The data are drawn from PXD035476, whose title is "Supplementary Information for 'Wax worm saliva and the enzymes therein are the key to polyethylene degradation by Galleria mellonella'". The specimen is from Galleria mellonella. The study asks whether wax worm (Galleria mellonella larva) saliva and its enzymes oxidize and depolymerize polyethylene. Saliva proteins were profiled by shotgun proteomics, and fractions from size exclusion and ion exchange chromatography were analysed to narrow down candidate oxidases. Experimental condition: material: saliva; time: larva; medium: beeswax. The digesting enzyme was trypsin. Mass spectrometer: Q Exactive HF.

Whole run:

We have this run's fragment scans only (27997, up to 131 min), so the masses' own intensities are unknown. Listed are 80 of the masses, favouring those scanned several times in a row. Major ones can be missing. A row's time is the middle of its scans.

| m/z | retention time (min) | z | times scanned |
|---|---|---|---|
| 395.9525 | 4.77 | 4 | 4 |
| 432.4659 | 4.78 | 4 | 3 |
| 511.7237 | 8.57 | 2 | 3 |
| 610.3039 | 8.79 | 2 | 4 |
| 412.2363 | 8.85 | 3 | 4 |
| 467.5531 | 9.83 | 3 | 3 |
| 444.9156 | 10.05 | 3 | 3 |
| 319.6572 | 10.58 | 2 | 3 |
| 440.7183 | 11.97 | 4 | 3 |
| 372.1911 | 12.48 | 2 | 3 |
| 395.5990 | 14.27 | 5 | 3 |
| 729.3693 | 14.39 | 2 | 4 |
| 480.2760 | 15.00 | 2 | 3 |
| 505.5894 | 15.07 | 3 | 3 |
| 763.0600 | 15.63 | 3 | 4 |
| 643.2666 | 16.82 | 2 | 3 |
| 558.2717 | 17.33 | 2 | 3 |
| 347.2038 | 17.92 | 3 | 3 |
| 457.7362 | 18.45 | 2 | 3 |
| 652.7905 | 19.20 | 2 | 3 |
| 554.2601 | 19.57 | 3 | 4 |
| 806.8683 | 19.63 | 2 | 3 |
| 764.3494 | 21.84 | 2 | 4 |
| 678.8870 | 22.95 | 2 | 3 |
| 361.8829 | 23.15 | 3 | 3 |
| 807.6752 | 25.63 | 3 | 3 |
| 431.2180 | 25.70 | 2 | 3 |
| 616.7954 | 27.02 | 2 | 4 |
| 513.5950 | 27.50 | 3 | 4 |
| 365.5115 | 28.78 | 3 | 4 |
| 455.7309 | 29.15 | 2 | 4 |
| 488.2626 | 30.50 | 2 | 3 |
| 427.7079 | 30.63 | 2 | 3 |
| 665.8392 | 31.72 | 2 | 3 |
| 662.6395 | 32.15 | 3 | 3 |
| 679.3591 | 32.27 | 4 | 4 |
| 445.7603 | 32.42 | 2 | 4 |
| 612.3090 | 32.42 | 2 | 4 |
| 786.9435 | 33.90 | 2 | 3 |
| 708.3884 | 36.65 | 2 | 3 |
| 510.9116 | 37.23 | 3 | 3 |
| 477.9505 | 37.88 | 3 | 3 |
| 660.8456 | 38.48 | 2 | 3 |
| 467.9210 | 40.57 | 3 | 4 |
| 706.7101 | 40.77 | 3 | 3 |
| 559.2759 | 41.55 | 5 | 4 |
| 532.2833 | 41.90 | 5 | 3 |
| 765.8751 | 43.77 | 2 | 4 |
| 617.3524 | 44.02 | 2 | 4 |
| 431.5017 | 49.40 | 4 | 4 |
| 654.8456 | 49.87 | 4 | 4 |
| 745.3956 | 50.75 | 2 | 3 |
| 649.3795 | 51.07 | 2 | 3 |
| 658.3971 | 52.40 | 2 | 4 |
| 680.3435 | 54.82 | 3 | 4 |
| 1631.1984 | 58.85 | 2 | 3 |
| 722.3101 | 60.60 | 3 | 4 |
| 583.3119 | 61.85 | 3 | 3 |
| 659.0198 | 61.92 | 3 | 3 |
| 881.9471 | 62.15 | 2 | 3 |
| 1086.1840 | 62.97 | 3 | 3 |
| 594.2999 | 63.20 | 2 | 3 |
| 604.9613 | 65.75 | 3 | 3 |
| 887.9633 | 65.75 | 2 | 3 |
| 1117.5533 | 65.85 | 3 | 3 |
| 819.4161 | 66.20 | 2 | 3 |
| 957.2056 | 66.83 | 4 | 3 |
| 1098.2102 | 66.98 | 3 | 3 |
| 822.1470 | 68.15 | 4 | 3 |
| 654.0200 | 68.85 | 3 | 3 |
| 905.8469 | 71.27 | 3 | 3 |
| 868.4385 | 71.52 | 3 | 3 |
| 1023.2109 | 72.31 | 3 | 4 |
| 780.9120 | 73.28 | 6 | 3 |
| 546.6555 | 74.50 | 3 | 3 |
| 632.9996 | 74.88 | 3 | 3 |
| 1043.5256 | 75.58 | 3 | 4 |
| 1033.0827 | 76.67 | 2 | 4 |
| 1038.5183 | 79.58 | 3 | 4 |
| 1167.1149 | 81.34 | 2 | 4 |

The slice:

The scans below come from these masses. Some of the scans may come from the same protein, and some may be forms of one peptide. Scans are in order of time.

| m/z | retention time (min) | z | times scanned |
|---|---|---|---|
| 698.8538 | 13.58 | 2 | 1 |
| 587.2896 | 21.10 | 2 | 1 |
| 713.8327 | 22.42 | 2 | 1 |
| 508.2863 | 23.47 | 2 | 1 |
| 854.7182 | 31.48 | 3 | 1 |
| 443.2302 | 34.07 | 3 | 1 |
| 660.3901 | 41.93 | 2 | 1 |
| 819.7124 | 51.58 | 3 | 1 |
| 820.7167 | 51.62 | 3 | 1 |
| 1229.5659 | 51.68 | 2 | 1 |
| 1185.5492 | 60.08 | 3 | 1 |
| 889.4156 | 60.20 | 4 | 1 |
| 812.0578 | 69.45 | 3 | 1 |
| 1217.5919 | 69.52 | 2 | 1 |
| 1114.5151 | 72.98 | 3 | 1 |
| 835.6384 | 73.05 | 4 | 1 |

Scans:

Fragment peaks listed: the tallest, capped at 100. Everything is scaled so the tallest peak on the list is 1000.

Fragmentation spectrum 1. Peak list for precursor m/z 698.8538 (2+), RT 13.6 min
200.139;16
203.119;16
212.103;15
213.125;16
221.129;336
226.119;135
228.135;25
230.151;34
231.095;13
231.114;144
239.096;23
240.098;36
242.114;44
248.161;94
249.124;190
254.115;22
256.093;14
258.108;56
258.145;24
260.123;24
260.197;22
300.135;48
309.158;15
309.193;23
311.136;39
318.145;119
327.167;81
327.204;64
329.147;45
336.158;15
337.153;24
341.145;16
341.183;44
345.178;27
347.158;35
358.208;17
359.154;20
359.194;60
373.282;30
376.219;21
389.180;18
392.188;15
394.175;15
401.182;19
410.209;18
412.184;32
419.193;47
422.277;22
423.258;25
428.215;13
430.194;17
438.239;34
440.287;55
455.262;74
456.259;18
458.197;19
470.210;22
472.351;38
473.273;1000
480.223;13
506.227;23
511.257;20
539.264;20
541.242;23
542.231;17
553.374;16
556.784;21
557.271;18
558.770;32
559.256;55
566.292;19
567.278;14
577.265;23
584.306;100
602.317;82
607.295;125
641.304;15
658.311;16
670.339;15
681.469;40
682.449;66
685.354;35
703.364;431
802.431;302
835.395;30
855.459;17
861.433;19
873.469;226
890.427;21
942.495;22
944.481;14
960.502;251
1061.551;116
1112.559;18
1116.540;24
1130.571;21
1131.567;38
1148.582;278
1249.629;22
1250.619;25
Assignments:
ion	m/z
y2 +TK	248.16
y3 +Q	376.22
y4 +P	473.27
y5 +E	602.32
y6 +T	703.36
y7 +V	802.43
y8 +A	873.47
y9 +S	960.50
y10 +T	1061.55
y11 +S	1148.58
y12 +T	1249.63
b2 +FT	249.12
b3 +S	336.16
y2-H2O	230.15
y3-H2O	358.21
y3-NH3	359.19
y4-H2O	455.26
y5-H2O	584.31
y6-H2O	685.35
y8-H2O	855.46
y9-H2O	942.50
y11-H2O	1130.57
b2-H2O	231.11
b3-H2O	318.15
b4-H2O	419.19
b5-H2O	506.23
b6-H2O	577.27
a2	221.13
internal-PQ	226.12
internal-TSA-H2O	242.11
internal-SAV	258.15
internal-TSA	260.12
internal-PQT-H2O	309.16
internal-PQT	327.17
internal-STSA	347.16
Peptide: FTSTSAVTEPQTK
Confidence: confident

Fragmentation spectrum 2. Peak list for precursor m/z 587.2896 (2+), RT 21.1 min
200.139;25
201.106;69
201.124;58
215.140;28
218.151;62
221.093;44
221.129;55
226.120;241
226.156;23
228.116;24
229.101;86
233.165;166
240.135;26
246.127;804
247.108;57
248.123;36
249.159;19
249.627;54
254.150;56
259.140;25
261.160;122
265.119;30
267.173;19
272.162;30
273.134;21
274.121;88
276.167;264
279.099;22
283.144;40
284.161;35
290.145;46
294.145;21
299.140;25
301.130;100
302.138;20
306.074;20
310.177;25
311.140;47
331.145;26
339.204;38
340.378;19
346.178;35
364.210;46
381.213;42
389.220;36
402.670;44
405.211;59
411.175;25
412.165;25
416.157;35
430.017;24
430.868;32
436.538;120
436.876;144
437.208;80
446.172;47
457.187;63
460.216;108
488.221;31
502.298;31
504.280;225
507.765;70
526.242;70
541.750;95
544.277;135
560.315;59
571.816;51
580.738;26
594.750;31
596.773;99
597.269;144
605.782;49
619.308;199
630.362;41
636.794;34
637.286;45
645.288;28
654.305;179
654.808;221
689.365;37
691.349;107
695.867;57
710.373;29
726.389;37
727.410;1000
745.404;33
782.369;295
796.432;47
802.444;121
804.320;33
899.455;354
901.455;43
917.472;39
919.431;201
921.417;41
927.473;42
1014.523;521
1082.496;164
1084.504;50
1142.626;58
Assignments:
ion	m/z
y2 +DR	290.15
y3 +V	389.22
y4 +I	502.30
y5 +Q	630.36
y6 +P	727.41
y6^2+	364.21
y8 +GD	899.46
b2 +C[+57.0215]I	274.12
b3 +G	331.15
b4 +D	446.17
y6-NH3	710.37
a2	246.13
internal-PQI	339.20
Peptide: C[+57.0215]IGDPQIVDR via the M+1 peak
Confidence: probable

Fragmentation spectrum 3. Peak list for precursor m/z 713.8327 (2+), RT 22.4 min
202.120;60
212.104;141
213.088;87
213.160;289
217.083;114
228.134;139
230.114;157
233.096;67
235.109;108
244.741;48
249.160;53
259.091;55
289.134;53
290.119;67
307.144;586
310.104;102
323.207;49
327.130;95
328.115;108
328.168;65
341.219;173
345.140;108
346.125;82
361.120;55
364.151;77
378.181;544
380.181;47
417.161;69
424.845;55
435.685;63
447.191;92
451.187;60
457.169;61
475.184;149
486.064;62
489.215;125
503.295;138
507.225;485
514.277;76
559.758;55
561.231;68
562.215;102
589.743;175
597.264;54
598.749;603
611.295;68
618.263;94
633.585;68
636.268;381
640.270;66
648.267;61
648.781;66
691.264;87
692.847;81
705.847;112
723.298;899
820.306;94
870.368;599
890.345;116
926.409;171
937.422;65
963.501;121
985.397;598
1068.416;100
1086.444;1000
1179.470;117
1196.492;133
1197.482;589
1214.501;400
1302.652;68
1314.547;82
Assignments:
ion	m/z
y2 +C[+57.0215]K	307.14
y3 +A	378.18
y4 +E	507.23
y5 +E	636.27
y6 +S	723.30
y7 +F	870.37
y7^2+	435.69
y8 +D	985.40
y9 +T	1086.44
y10 +Q	1214.50
b2 +LV	213.16
b3 +Q	341.22
y2-H2O	289.13
y2-NH3	290.12
y4-H2O	489.22
y10-H2O	1196.49
y10-NH3	1197.48
y10-H2O^2+	598.75
y11-NH3^2+	648.78
b3-H2O	323.21
internal-QT-CO	202.12
internal-QT-H2O	212.10
internal-TD	217.08
internal-VQ	228.13
internal-QT	230.11
internal-FS	235.11
internal-EE	259.09
internal-QTD-H2O	327.13
internal-SEE-H2O	328.12
internal-QTD	345.14
internal-SEE	346.13
internal-EAC[+57.0215]	361.12
internal-TDF	364.15
internal-SEEA	417.16
Peptide: LVQTDFSEEAC[+57.0215]K
Confidence: confident

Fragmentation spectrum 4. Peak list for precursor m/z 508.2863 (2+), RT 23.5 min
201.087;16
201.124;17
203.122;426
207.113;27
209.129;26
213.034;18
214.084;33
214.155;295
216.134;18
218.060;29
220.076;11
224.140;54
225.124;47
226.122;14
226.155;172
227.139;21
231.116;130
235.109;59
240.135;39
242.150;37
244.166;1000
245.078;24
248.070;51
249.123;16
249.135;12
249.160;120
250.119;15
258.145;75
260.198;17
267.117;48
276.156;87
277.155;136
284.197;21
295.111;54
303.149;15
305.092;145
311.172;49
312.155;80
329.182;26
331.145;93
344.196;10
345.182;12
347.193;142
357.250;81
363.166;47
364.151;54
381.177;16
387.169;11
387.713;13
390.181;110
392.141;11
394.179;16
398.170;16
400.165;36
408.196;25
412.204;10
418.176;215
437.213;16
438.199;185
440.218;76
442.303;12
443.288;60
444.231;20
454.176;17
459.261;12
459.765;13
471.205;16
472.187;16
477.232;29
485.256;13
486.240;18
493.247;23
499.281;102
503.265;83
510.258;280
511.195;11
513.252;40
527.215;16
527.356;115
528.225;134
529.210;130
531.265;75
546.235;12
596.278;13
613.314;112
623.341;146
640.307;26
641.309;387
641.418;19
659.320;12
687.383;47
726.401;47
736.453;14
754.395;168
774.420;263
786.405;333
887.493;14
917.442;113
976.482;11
Assignments:
ion	m/z
y2 +PK	244.17
y3 +I	357.25
y5 +GL	527.36
y6 +C[+57.0215]	687.38
y6^2+	344.20
y7 +S	774.42
y7^2+	387.71
y8 +I	887.49
b2 +QI	242.15
b3 +S	329.18
b5 +C[+57.0215]G	546.24
b6 +L	659.32
y2-H2O	226.16
y2-NH3	227.14
b2-H2O	224.14
b2-NH3	225.12
b3-H2O	311.17
b3-NH3	312.16
b4-H2O	471.21
b4-NH3	472.19
b5-H2O	528.23
b5-NH3	529.21
b6-H2O	641.31
b7-H2O	754.40
a2	214.16
parent-H2O^2+	499.28
internal-IS	201.12
internal-C[+57.0215]G	218.06
internal-SC[+57.0215]-CO	220.08
internal-SC[+57.0215]	248.07
internal-GLI	284.20
internal-SC[+57.0215]G	305.09
internal-C[+57.0215]GL	331.15
internal-ISC[+57.0215]G	418.18
internal-C[+57.0215]GLI	444.23
Peptide: QISC[+57.0215]GLIPK
Confidence: confident

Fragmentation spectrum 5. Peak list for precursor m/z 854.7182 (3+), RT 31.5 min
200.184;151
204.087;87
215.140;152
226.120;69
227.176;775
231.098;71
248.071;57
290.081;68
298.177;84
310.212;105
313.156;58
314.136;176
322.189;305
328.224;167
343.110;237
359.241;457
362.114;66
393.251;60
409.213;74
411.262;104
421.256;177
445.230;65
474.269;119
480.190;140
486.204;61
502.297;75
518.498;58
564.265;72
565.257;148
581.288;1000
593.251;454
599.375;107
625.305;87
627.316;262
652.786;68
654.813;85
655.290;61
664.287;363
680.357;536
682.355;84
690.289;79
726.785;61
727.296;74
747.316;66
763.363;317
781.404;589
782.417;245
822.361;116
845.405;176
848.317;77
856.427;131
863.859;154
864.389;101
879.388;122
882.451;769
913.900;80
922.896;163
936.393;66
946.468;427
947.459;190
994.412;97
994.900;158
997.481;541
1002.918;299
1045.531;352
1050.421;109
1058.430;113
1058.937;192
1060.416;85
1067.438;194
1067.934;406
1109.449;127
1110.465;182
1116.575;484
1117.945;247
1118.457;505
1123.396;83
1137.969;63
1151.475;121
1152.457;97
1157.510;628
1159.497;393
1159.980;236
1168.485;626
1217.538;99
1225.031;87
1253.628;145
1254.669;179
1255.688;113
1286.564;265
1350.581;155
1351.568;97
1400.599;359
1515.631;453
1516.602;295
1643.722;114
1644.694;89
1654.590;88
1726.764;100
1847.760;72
Assignments:
ion	m/z
y2 +FR	322.19
y3 +V	421.26
y4 +C[+57.0215]	581.29
y5 +V	680.36
y6 +T	781.40
y7 +T	882.45
y8 +D	997.48
y9 +C[+57.0215]	1157.51
y10 +E	1286.56
y11 +N	1400.60
y12 +D	1515.63
y13 +K	1643.72
y13^2+	822.36
y14^2+ +N	879.39
y15^2+ +S	922.90
y16^2+ +C[+57.0215]	1002.92
y17^2+ +E	1067.44
y19^2+ +TT	1168.49
y20^2+ +L	1225.03
b2 +IL	227.18
b3 +T	328.22
y4-NH3	564.27
y15-H2O^2+	913.90
y16-NH3^2+	994.41
y17-H2O^2+	1058.43
y18-NH3^2+	1109.45
y19-NH3^2+	1159.98
b3-H2O	310.21
b4-H2O	411.26
internal-LT	215.14
internal-TE	231.10
internal-C[+57.0215]S	248.07
internal-EC[+57.0215]	290.08
internal-C[+57.0215]SN	362.11
internal-LTTE	445.23
y17-H2O^2+ 13C	1058.94
y17^2+ 13C	1067.93
Peptide: ILTTEC[+57.0215]SNKDNEC[+57.0215]DTTVC[+57.0215]VFR
Confidence: confident

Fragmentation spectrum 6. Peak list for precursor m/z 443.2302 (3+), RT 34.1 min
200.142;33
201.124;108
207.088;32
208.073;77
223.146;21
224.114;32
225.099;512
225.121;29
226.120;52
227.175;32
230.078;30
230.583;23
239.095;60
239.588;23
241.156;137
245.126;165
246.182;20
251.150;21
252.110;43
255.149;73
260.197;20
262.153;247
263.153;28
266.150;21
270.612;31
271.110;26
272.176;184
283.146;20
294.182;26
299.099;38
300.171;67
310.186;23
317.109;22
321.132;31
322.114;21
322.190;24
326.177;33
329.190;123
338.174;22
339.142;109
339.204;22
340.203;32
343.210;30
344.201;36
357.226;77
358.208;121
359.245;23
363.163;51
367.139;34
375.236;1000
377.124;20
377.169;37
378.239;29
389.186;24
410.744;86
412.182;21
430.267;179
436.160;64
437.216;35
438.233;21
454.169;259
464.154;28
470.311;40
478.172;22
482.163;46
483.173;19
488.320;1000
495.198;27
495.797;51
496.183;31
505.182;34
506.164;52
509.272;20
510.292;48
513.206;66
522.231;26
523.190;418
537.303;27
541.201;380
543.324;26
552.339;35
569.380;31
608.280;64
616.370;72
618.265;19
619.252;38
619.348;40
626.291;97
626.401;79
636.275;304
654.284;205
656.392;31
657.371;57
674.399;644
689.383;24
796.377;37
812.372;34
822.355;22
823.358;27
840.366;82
Assignments:
ion	m/z
y2 +SR	262.15
y3 +L	375.24
y4 +I	488.32
y5 +W	674.40
b2 +SH	225.10
b3 +N	339.14
b4 +D	454.17
b5 +S	541.20
b6 +I	654.28
b7 +W	840.37
y2-NH3	245.13
y3-H2O	357.23
y3-NH3	358.21
y4-H2O	470.31
y5-H2O	656.39
y5-NH3	657.37
y5-NH3^2+	329.19
b2-H2O	207.09
b3-H2O	321.13
b3-NH3	322.11
b4-H2O	436.16
b5-H2O	523.19
b6-H2O	636.28
b7-H2O	822.36
a5	513.21
a6	626.29
a7	812.37
internal-SI	201.12
internal-HN-CO	224.11
internal-IL	227.18
internal-ND	230.08
internal-HN	252.11
internal-IW-CO	272.18
internal-NDS-H2O	299.10
internal-IW	300.17
internal-NDS	317.11
internal-HND	367.14
Peptide: SHNDSIWILSR
Confidence: confident

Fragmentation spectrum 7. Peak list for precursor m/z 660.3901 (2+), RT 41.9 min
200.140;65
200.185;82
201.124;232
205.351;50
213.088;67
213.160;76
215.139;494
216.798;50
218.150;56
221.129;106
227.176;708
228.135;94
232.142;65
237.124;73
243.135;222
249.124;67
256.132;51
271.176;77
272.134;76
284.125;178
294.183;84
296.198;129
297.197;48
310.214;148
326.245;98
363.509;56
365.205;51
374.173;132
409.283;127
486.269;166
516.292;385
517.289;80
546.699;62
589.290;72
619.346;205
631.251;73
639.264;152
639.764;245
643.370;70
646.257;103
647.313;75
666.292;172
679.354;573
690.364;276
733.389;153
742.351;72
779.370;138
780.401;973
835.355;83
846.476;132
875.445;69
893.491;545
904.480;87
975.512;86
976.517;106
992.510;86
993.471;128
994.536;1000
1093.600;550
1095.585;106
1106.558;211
Assignments:
ion	m/z
y5	516.29
y6 +Y	679.35
y7 +T	780.40
y8 +L	893.49
y9 +T	994.54
y10 +V	1093.60
b2 +LL	227.18
b3 +V	326.25
y2-NH3	272.13
y9-H2O	976.52
b4-H2O	409.28
internal-VT	201.12
internal-LV	213.16
internal-TL	215.14
internal-GAV	228.14
Peptide: LLVTLTYGAVNR
Confidence: confident

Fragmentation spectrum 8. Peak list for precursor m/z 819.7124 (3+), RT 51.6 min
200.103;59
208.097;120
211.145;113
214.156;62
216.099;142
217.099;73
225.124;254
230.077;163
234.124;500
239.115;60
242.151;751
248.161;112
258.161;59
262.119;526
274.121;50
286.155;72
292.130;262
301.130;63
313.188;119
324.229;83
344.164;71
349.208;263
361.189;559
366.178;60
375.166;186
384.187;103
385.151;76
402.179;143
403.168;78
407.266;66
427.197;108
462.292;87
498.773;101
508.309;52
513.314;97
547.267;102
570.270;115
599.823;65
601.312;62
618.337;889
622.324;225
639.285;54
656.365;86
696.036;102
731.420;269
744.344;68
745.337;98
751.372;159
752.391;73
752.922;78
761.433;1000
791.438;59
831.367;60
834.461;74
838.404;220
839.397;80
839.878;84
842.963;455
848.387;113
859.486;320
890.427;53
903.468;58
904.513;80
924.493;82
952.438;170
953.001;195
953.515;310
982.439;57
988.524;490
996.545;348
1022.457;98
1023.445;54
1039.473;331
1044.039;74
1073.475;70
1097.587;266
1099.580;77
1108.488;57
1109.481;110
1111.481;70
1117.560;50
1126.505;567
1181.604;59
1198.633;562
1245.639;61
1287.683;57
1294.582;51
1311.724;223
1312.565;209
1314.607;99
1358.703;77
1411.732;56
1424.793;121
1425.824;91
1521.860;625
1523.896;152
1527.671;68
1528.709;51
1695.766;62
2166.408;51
Assignments:
ion	m/z
y2 +TK	248.16
y3 +T	349.21
y4 +I	462.29
y5 +C[+57.0215]	622.32
y6 +E	751.37
y7 +S	838.40
y8 +N	952.44
y9 +S	1039.47
y10 +S	1126.51
y13 +SQW	1527.67
y15 +PA	1695.77
y15^2+	848.39
b2 +NF	262.12
b3 +V	361.19
b4 +W	547.27
y10-H2O	1108.49
y10-NH3	1109.48
y11-H2O	1294.58
y15-NH3^2+	839.88
b3-NH3	344.16
b6-H2O	744.34
b6-NH3	745.34
a2	234.12
internal-NTPA	384.19
internal-EC[+57.0215]I-H2O	385.15
internal-WNT	402.18
internal-EC[+57.0215]I	403.17
internal-PASQW	570.27
Peptide: NFVWNTPASQWSSNSEC[+57.0215]ITTK
Confidence: confident

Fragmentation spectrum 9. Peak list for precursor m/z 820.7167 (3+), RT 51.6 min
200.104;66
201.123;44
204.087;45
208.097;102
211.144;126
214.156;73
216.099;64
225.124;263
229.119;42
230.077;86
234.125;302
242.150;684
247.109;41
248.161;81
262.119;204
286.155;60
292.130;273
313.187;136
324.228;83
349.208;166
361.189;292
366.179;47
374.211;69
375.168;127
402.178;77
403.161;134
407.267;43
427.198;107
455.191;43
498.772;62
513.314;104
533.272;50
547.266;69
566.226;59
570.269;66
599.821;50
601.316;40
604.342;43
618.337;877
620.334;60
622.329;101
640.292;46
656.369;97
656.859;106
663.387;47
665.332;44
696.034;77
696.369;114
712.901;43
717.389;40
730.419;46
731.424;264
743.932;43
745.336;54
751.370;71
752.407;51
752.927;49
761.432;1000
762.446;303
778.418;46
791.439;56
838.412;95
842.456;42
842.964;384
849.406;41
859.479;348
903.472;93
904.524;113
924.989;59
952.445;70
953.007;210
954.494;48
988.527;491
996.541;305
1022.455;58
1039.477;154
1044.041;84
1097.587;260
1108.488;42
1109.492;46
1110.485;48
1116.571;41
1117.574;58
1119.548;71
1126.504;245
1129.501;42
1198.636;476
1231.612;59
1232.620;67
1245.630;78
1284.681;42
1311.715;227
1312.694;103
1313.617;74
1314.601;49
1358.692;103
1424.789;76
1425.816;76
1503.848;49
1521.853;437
Assignments:
ion	m/z
y2 +TK	248.16
y3 +T	349.21
y5 +C[+57.0215]I	622.33
y6 +E	751.37
y7 +S	838.41
y8 +N	952.45
y9 +S	1039.48
y10 +S	1126.50
b2 +NF	262.12
b3 +V	361.19
b4 +W	547.27
y9-NH3	1022.46
y10-H2O	1108.49
y10-NH3	1109.49
b6-NH3	745.34
b11-H2O	1313.62
b11-NH3	1314.60
a2	234.13
Peptide: NFVWNTPASQWSSNSEC[+57.0215]ITTK via the M+3 peak
Confidence: probable

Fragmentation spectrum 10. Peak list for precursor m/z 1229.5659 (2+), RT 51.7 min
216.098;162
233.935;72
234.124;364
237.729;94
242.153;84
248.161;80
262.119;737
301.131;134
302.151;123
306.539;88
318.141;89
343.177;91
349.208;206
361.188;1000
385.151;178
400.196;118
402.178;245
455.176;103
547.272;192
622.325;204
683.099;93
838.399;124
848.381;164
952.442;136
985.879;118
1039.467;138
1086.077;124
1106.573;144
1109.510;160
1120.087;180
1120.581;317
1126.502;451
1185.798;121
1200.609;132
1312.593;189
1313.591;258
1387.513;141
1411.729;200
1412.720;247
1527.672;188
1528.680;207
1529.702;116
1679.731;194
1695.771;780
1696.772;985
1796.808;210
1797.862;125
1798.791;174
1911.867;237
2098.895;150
Assignments:
ion	m/z
y2 +TK	248.16
y3 +T	349.21
y5 +C[+57.0215]I	622.33
y7 +SE	838.40
y8 +N	952.44
y9 +S	1039.47
y10 +S	1126.50
y11 +W	1312.59
y13 +SQ	1527.67
y15 +PA	1695.77
y15^2+	848.38
y16 +T	1796.81
b2 +NF	262.12
b3 +V	361.19
b4 +W	547.27
b3-H2O	343.18
b11-H2O	1313.59
a2	234.12
internal-NT	216.10
internal-WN	301.13
internal-VWN	400.20
internal-WNT	402.18
y13 13C	1528.68
y15 13C	1696.77
Peptide: NFVWNTPASQWSSNSEC[+57.0215]ITTK via the M+1 peak
Confidence: probable

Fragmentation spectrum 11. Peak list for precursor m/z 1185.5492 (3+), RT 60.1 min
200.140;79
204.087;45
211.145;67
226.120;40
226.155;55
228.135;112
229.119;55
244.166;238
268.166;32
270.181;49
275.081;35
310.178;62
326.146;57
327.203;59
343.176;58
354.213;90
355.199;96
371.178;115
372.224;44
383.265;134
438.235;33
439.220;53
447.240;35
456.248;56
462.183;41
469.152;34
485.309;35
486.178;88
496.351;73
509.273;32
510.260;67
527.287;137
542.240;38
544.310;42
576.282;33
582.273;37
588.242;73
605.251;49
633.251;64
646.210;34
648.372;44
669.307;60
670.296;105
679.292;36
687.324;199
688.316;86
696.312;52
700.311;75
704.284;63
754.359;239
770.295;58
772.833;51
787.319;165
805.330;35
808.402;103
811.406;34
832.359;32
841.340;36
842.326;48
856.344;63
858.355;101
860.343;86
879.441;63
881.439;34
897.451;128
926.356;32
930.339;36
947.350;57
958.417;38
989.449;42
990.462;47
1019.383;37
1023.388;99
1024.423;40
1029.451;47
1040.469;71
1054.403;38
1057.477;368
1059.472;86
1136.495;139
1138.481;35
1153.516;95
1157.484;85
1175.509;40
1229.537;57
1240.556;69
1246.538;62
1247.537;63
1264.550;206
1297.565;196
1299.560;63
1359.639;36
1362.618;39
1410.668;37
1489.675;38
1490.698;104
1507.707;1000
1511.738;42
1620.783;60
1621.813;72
Assignments:
ion	m/z
y2 +PK	244.17
y3 +Q	372.22
y4 +L	485.31
y5 +Y	648.37
y6 +C[+57.0215]	808.40
y7 +A	879.44
y9 +C[+57.0215]N	1153.52
y10 +S	1240.56
y11 +G	1297.57
y12 +I	1410.67
y13 +P	1507.71
y13^2+	754.36
y14 +I	1620.78
b2 +QV	228.14
b3 +V	327.20
b4 +E	456.25
b5 +A	527.29
b6 +C[+57.0215]	687.32
b8 +PL	897.45
b9 +C[+57.0215]	1057.48
y2-H2O	226.16
y3-H2O	354.21
y3-NH3	355.20
y9-NH3	1136.50
y13-NH3	1490.70
b3-NH3	310.18
b4-H2O	438.24
b4-NH3	439.22
b5-H2O	509.27
b5-NH3	510.26
b6-H2O	669.31
b6-NH3	670.30
b9-NH3	1040.47
a2	200.14
internal-PL	211.15
internal-QP	226.12
internal-VE	229.12
internal-PIG	268.17
internal-NC[+57.0215]	275.08
internal-PNN	326.15
internal-C[+57.0215]PL	371.18
internal-C[+57.0215]PNN	486.18
internal-PLC[+57.0215]PN	582.27
internal-PLC[+57.0215]PNN	696.31
internal-PNNC[+57.0215]FA	704.28
Peptide: QVVEAC[+57.0215]PLC[+57.0215]PNNC[+57.0215]FATAIPIGSC[+57.0215]NAC[+57.0215]YLQPK via the M+2 peak
Confidence: likely
Other possibilities: QVVEAC[+57.0215]PLC[+57.0215]PNN[+0.9840]C[+57.0215]FATAIPIGSC[+57.0215]NAC[+57.0215]YLQPK via the M+1 peak (unlikely); QVVEAC[+57.0215]PLC[+57.0215]PN[+0.9840]NC[+57.0215]FATAIPIGSC[+57.0215]NAC[+57.0215]YLQPK via the M+1 peak (unlikely)

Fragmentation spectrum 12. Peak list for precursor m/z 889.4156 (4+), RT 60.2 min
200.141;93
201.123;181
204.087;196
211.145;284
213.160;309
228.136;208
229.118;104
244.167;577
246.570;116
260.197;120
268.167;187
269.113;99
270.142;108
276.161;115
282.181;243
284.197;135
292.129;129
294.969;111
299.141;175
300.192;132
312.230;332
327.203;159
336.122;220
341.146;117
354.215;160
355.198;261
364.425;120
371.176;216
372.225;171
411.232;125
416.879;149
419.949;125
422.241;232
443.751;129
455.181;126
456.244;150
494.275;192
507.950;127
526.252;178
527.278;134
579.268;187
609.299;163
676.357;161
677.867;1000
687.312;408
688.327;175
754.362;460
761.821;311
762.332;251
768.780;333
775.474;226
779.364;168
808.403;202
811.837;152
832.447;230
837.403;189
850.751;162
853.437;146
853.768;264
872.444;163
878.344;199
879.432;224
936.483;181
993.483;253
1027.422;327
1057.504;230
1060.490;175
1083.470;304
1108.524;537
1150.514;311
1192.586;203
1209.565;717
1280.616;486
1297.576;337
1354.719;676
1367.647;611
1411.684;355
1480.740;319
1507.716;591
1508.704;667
Assignments:
ion	m/z
y2 +PK	244.17
y3 +Q	372.23
y6 +C[+57.0215]YL	808.40
y7 +A	879.43
y8 +N	993.48
y11 +GSC[+57.0215]	1297.58
y13 +PI	1507.72
y13^2+	754.36
b2 +QV	228.14
b3 +V	327.20
b4 +E	456.24
b5 +A	527.28
b6 +C[+57.0215]	687.31
y3-H2O	354.22
y3-NH3	355.20
y15-H2O^2+	837.40
a2	200.14
internal-PIG	268.17
internal-AIP	282.18
internal-C[+57.0215]PL	371.18
Peptide: QVVEAC[+57.0215]PLC[+57.0215]PNNC[+57.0215]FATAIPIGSC[+57.0215]NAC[+57.0215]YLQPK via the M+2 peak
Confidence: probable

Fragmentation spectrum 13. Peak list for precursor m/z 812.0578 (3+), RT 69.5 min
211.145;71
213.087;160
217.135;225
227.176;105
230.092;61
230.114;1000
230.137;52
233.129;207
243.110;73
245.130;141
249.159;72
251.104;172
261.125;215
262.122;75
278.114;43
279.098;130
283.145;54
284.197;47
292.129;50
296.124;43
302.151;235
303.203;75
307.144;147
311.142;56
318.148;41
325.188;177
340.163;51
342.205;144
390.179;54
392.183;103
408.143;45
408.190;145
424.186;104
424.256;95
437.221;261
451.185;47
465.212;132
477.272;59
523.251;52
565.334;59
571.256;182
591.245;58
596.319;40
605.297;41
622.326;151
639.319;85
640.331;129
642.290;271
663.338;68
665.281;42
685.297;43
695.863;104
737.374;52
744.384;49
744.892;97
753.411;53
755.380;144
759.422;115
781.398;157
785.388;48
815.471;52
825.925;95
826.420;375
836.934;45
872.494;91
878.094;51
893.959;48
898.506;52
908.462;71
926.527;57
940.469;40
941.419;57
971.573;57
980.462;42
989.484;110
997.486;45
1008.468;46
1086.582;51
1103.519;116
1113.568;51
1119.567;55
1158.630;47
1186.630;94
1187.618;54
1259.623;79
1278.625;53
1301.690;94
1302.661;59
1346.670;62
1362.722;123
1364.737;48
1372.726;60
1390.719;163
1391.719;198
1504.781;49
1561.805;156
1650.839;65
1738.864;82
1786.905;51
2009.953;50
Assignments:
ion	m/z
y2 +C[+57.0215]K	307.14
y3 +T	408.19
y4 +Y	571.26
y5 +A	642.29
y6 +I	755.38
y7 +A	826.42
y8 +Y	989.48
y9 +N	1103.52
b6	640.33
b7 +I	753.41
y3-H2O	390.18
y6-H2O	737.37
b3-H2O	296.12
b5-H2O	523.25
b6-H2O	622.33
b9-NH3	908.46
b18-NH3	2009.95
internal-VIA	284.20
internal-PLN	325.19
internal-PLNV	424.26
internal-ATDY	451.19
Peptide: ESPLNVIATDYQNYAIAYTC[+57.0215]K
Confidence: confident

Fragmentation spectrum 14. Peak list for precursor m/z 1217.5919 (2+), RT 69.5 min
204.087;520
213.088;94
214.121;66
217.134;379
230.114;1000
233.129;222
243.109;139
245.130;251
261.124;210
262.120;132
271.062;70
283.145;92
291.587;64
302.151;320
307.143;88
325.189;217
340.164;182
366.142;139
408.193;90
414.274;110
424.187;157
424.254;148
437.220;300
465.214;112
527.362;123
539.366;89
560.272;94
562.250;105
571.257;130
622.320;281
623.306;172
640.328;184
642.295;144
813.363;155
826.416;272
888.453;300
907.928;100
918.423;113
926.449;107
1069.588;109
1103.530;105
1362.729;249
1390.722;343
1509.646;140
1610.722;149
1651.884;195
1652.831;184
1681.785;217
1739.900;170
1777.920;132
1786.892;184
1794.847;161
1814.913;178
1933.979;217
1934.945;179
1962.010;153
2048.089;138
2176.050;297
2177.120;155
The same neutral mass as scan 13, in a different charge state and at about the same time. The peaks in common include scan 13's b6, y2, y3, y4, y5, y7 and y9.
Assignments:
ion	m/z
y2 +C[+57.0215]K	307.14
y3 +T	408.19
y4 +Y	571.26
y5 +A	642.30
y7 +AI	826.42
y9 +NY	1103.53
y13	1610.72
y15 +IA	1794.85
b6	640.33
b6-H2O	622.32
b6-NH3	623.31
Peptide: ESPLNVIATDYQNYAIAYTC[+57.0215]K
Confidence: confident

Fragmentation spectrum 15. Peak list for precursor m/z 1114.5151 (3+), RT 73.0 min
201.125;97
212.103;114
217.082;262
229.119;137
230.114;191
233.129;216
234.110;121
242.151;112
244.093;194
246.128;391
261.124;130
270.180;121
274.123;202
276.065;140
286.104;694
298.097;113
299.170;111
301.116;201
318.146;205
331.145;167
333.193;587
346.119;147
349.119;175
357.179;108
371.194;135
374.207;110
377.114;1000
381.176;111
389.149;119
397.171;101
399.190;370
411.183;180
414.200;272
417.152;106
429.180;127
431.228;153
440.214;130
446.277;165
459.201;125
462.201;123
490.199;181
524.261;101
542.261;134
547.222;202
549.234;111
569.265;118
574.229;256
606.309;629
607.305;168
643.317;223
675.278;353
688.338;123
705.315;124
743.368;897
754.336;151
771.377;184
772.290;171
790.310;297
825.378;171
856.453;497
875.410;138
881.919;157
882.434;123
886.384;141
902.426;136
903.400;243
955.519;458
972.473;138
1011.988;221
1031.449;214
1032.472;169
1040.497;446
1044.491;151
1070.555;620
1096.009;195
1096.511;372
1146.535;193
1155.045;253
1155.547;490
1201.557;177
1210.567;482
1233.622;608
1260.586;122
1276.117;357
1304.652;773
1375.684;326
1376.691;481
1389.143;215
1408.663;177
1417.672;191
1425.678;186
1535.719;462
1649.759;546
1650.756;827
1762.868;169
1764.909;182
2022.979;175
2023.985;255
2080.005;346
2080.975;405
Assignments:
ion	m/z
y2 +WK	333.19
y3 +I	446.28
y4 +C[+57.0215]	606.31
y5 +H	743.37
y6 +L	856.45
y7 +V	955.52
y8 +D	1070.56
y9 +Y	1233.62
y10 +A	1304.65
y11 +A	1375.68
y11^2+	688.34
y12 +C[+57.0215]	1535.72
y13 +N	1649.76
y13^2+	825.38
y14 +L	1762.87
y14^2+	881.92
y16 +PY	2022.98
y16^2+	1011.99
y17 +G	2080.01
y17^2+	1040.50
y19^2+ +TQ	1155.05
y24^2+	1425.68
b2 +TD	217.08
b3 +C[+57.0215]	377.11
b4 +L	490.20
b5 +G	547.22
b6 +Q	675.28
b7 +D	790.31
b8 +L	903.40
b9 +Q	1031.45
y18-NH3^2+	1096.01
y19-NH3^2+	1146.54
y20-NH3^2+	1210.57
b7-H2O	772.29
a3	349.12
a4	462.20
internal-DL-CO	201.13
internal-QT-H2O	212.10
internal-DL	229.12
internal-QT	230.11
internal-PY-CO	233.13
internal-LQ	242.15
internal-QD	244.09
internal-C[+57.0215]L-CO	246.13
internal-PY	261.12
internal-C[+57.0215]L	274.12
internal-DC[+57.0215]	276.07
internal-HC[+57.0215]	298.10
internal-LGQ	299.17
internal-GQD	301.12
internal-GPY	318.15
internal-C[+57.0215]LG	331.15
internal-NC[+57.0215]A	346.12
internal-QDL	357.18
internal-PYL	374.21
internal-DC[+57.0215]L	389.15
internal-LHC[+57.0215]	411.18
internal-LGQD	414.20
internal-GPYL	431.23
internal-C[+57.0215]LGQ	459.20
y18-NH3^2+ 13C	1096.51
y19^2+ 13C	1155.55
y11 13C	1376.69
y13 13C	1650.76
y16 13C	2023.99
Peptide: TDC[+57.0215]LGQDLQTQGPYLNC[+57.0215]AAYDVLHC[+57.0215]IWK via the M+2 peak
Confidence: probable
Other possibilities: TDC[+57.0215]LGQDLQTQ[+0.9840]GPYLNC[+57.0215]AAYDVLHC[+57.0215]IWK via the M+1 peak (unlikely)

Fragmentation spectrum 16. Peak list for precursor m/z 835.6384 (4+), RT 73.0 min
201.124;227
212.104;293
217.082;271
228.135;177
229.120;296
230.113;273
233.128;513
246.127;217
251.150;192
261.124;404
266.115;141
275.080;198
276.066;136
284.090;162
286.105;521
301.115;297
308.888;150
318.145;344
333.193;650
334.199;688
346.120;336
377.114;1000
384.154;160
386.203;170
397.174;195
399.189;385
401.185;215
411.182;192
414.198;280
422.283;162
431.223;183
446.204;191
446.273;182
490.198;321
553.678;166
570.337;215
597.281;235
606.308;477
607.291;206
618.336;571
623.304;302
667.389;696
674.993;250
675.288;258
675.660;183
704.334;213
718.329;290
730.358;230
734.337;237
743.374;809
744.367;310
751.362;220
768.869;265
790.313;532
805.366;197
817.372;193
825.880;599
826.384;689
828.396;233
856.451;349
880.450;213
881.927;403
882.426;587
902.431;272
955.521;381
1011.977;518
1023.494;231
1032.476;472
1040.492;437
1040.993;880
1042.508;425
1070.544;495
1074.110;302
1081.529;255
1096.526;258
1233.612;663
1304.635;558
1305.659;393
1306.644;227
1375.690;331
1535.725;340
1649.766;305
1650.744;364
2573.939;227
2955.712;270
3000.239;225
Assignments:
ion	m/z
y2 +WK	333.19
y3 +I	446.27
y4 +C[+57.0215]	606.31
y5 +H	743.37
y6 +L	856.45
y7 +V	955.52
y8 +D	1070.54
y9 +Y	1233.61
y10 +A	1304.64
y11 +A	1375.69
y12 +C[+57.0215]	1535.73
y13 +N	1649.77
y14^2+ +L	881.93
y16^2+ +PY	1011.98
y16^3+	674.99
y17^2+ +G	1040.49
b2 +TD	217.08
b3 +C[+57.0215]	377.11
b4 +L	490.20
b6 +GQ	675.29
b7 +D	790.31
internal-GQD	301.12
internal-GPY	318.15
internal-NC[+57.0215]A	346.12
internal-LHC[+57.0215]	411.18
internal-LGQD	414.20
internal-QGPY	446.20
y14^2+ 13C	882.43
y17^2+ 13C	1040.99
Peptide: TDC[+57.0215]LGQDLQTQGPYLNC[+57.0215]AAYDVLHC[+57.0215]IWK
Confidence: confident

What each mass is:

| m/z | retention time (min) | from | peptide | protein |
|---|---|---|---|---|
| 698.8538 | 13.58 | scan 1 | FTSTSAVTEPQTK | Bilin-binding protein (Q24996) |
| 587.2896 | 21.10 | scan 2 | C[+57.0215]IGDPQIVDR via the M+1 peak | Uncharacterized protein LOC113509639 isoform X1 (A0A6J1WFP6) |
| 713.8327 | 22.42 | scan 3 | LVQTDFSEEAC[+57.0215]K | Bilin-binding protein (Q24996) |
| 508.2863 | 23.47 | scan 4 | QISC[+57.0215]GLIPK | Uncharacterized protein LOC113509639 isoform X1 (A0A6J1WFP6) |
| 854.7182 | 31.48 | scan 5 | ILTTEC[+57.0215]SNKDNEC[+57.0215]DTTVC[+57.0215]VFR | Uncharacterized protein LOC113509639 isoform X1 (A0A6J1WFP6) |
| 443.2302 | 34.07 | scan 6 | SHNDSIWILSR | Bilin-binding protein (Q24996) |
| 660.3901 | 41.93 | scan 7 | LLVTLTYGAVNR | Bilin-binding protein (Q24996) |
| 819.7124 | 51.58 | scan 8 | NFVWNTPASQWSSNSEC[+57.0215]ITTK | Uncharacterized protein LOC113509639 isoform X1 (A0A6J1WFP6) |
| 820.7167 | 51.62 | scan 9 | NFVWNTPASQWSSNSEC[+57.0215]ITTK via the M+3 peak | Uncharacterized protein LOC113509639 isoform X1 (A0A6J1WFP6) |
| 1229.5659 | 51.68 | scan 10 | NFVWNTPASQWSSNSEC[+57.0215]ITTK via the M+1 peak | Uncharacterized protein LOC113509639 isoform X1 (A0A6J1WFP6) |
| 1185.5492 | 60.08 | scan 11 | QVVEAC[+57.0215]PLC[+57.0215]PNNC[+57.0215]FATAIPIGSC[+57.0215]NAC[+57.0215]YLQPK via the M+2 peak (uncertain) | Uncharacterized protein LOC113509639 isoform X1 (A0A6J1WFP6) |
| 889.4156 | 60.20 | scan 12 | QVVEAC[+57.0215]PLC[+57.0215]PNNC[+57.0215]FATAIPIGSC[+57.0215]NAC[+57.0215]YLQPK via the M+2 peak | Uncharacterized protein LOC113509639 isoform X1 (A0A6J1WFP6) |
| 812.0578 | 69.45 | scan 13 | ESPLNVIATDYQNYAIAYTC[+57.0215]K | Bilin-binding protein (Q24996) |
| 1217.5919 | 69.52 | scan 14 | ESPLNVIATDYQNYAIAYTC[+57.0215]K | Bilin-binding protein (Q24996) |
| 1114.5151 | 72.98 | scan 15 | TDC[+57.0215]LGQDLQTQGPYLNC[+57.0215]AAYDVLHC[+57.0215]IWK via the M+2 peak | Uncharacterized protein LOC113509639 isoform X1 (A0A6J1WFP6) |
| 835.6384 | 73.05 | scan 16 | TDC[+57.0215]LGQDLQTQGPYLNC[+57.0215]AAYDVLHC[+57.0215]IWK | Uncharacterized protein LOC113509639 isoform X1 (A0A6J1WFP6) |

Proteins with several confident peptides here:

- Scans 1, 3, 6, 7, 13 and 14: 5 peptides of Bilin-binding protein (LOC113519734, Q24996). These scans cover residues 100-132, 139-149 and 177-201 of its 203 residues.
- Scans 2, 4, 5, 8, 9, 10, 11, 12, 15 and 16: 6 peptides of Uncharacterized protein LOC113509639 isoform X1 (LOC113509639, A0A6J1WFP6). These scans cover residues 23-31, 36-66 and 110-189 of its 192 residues.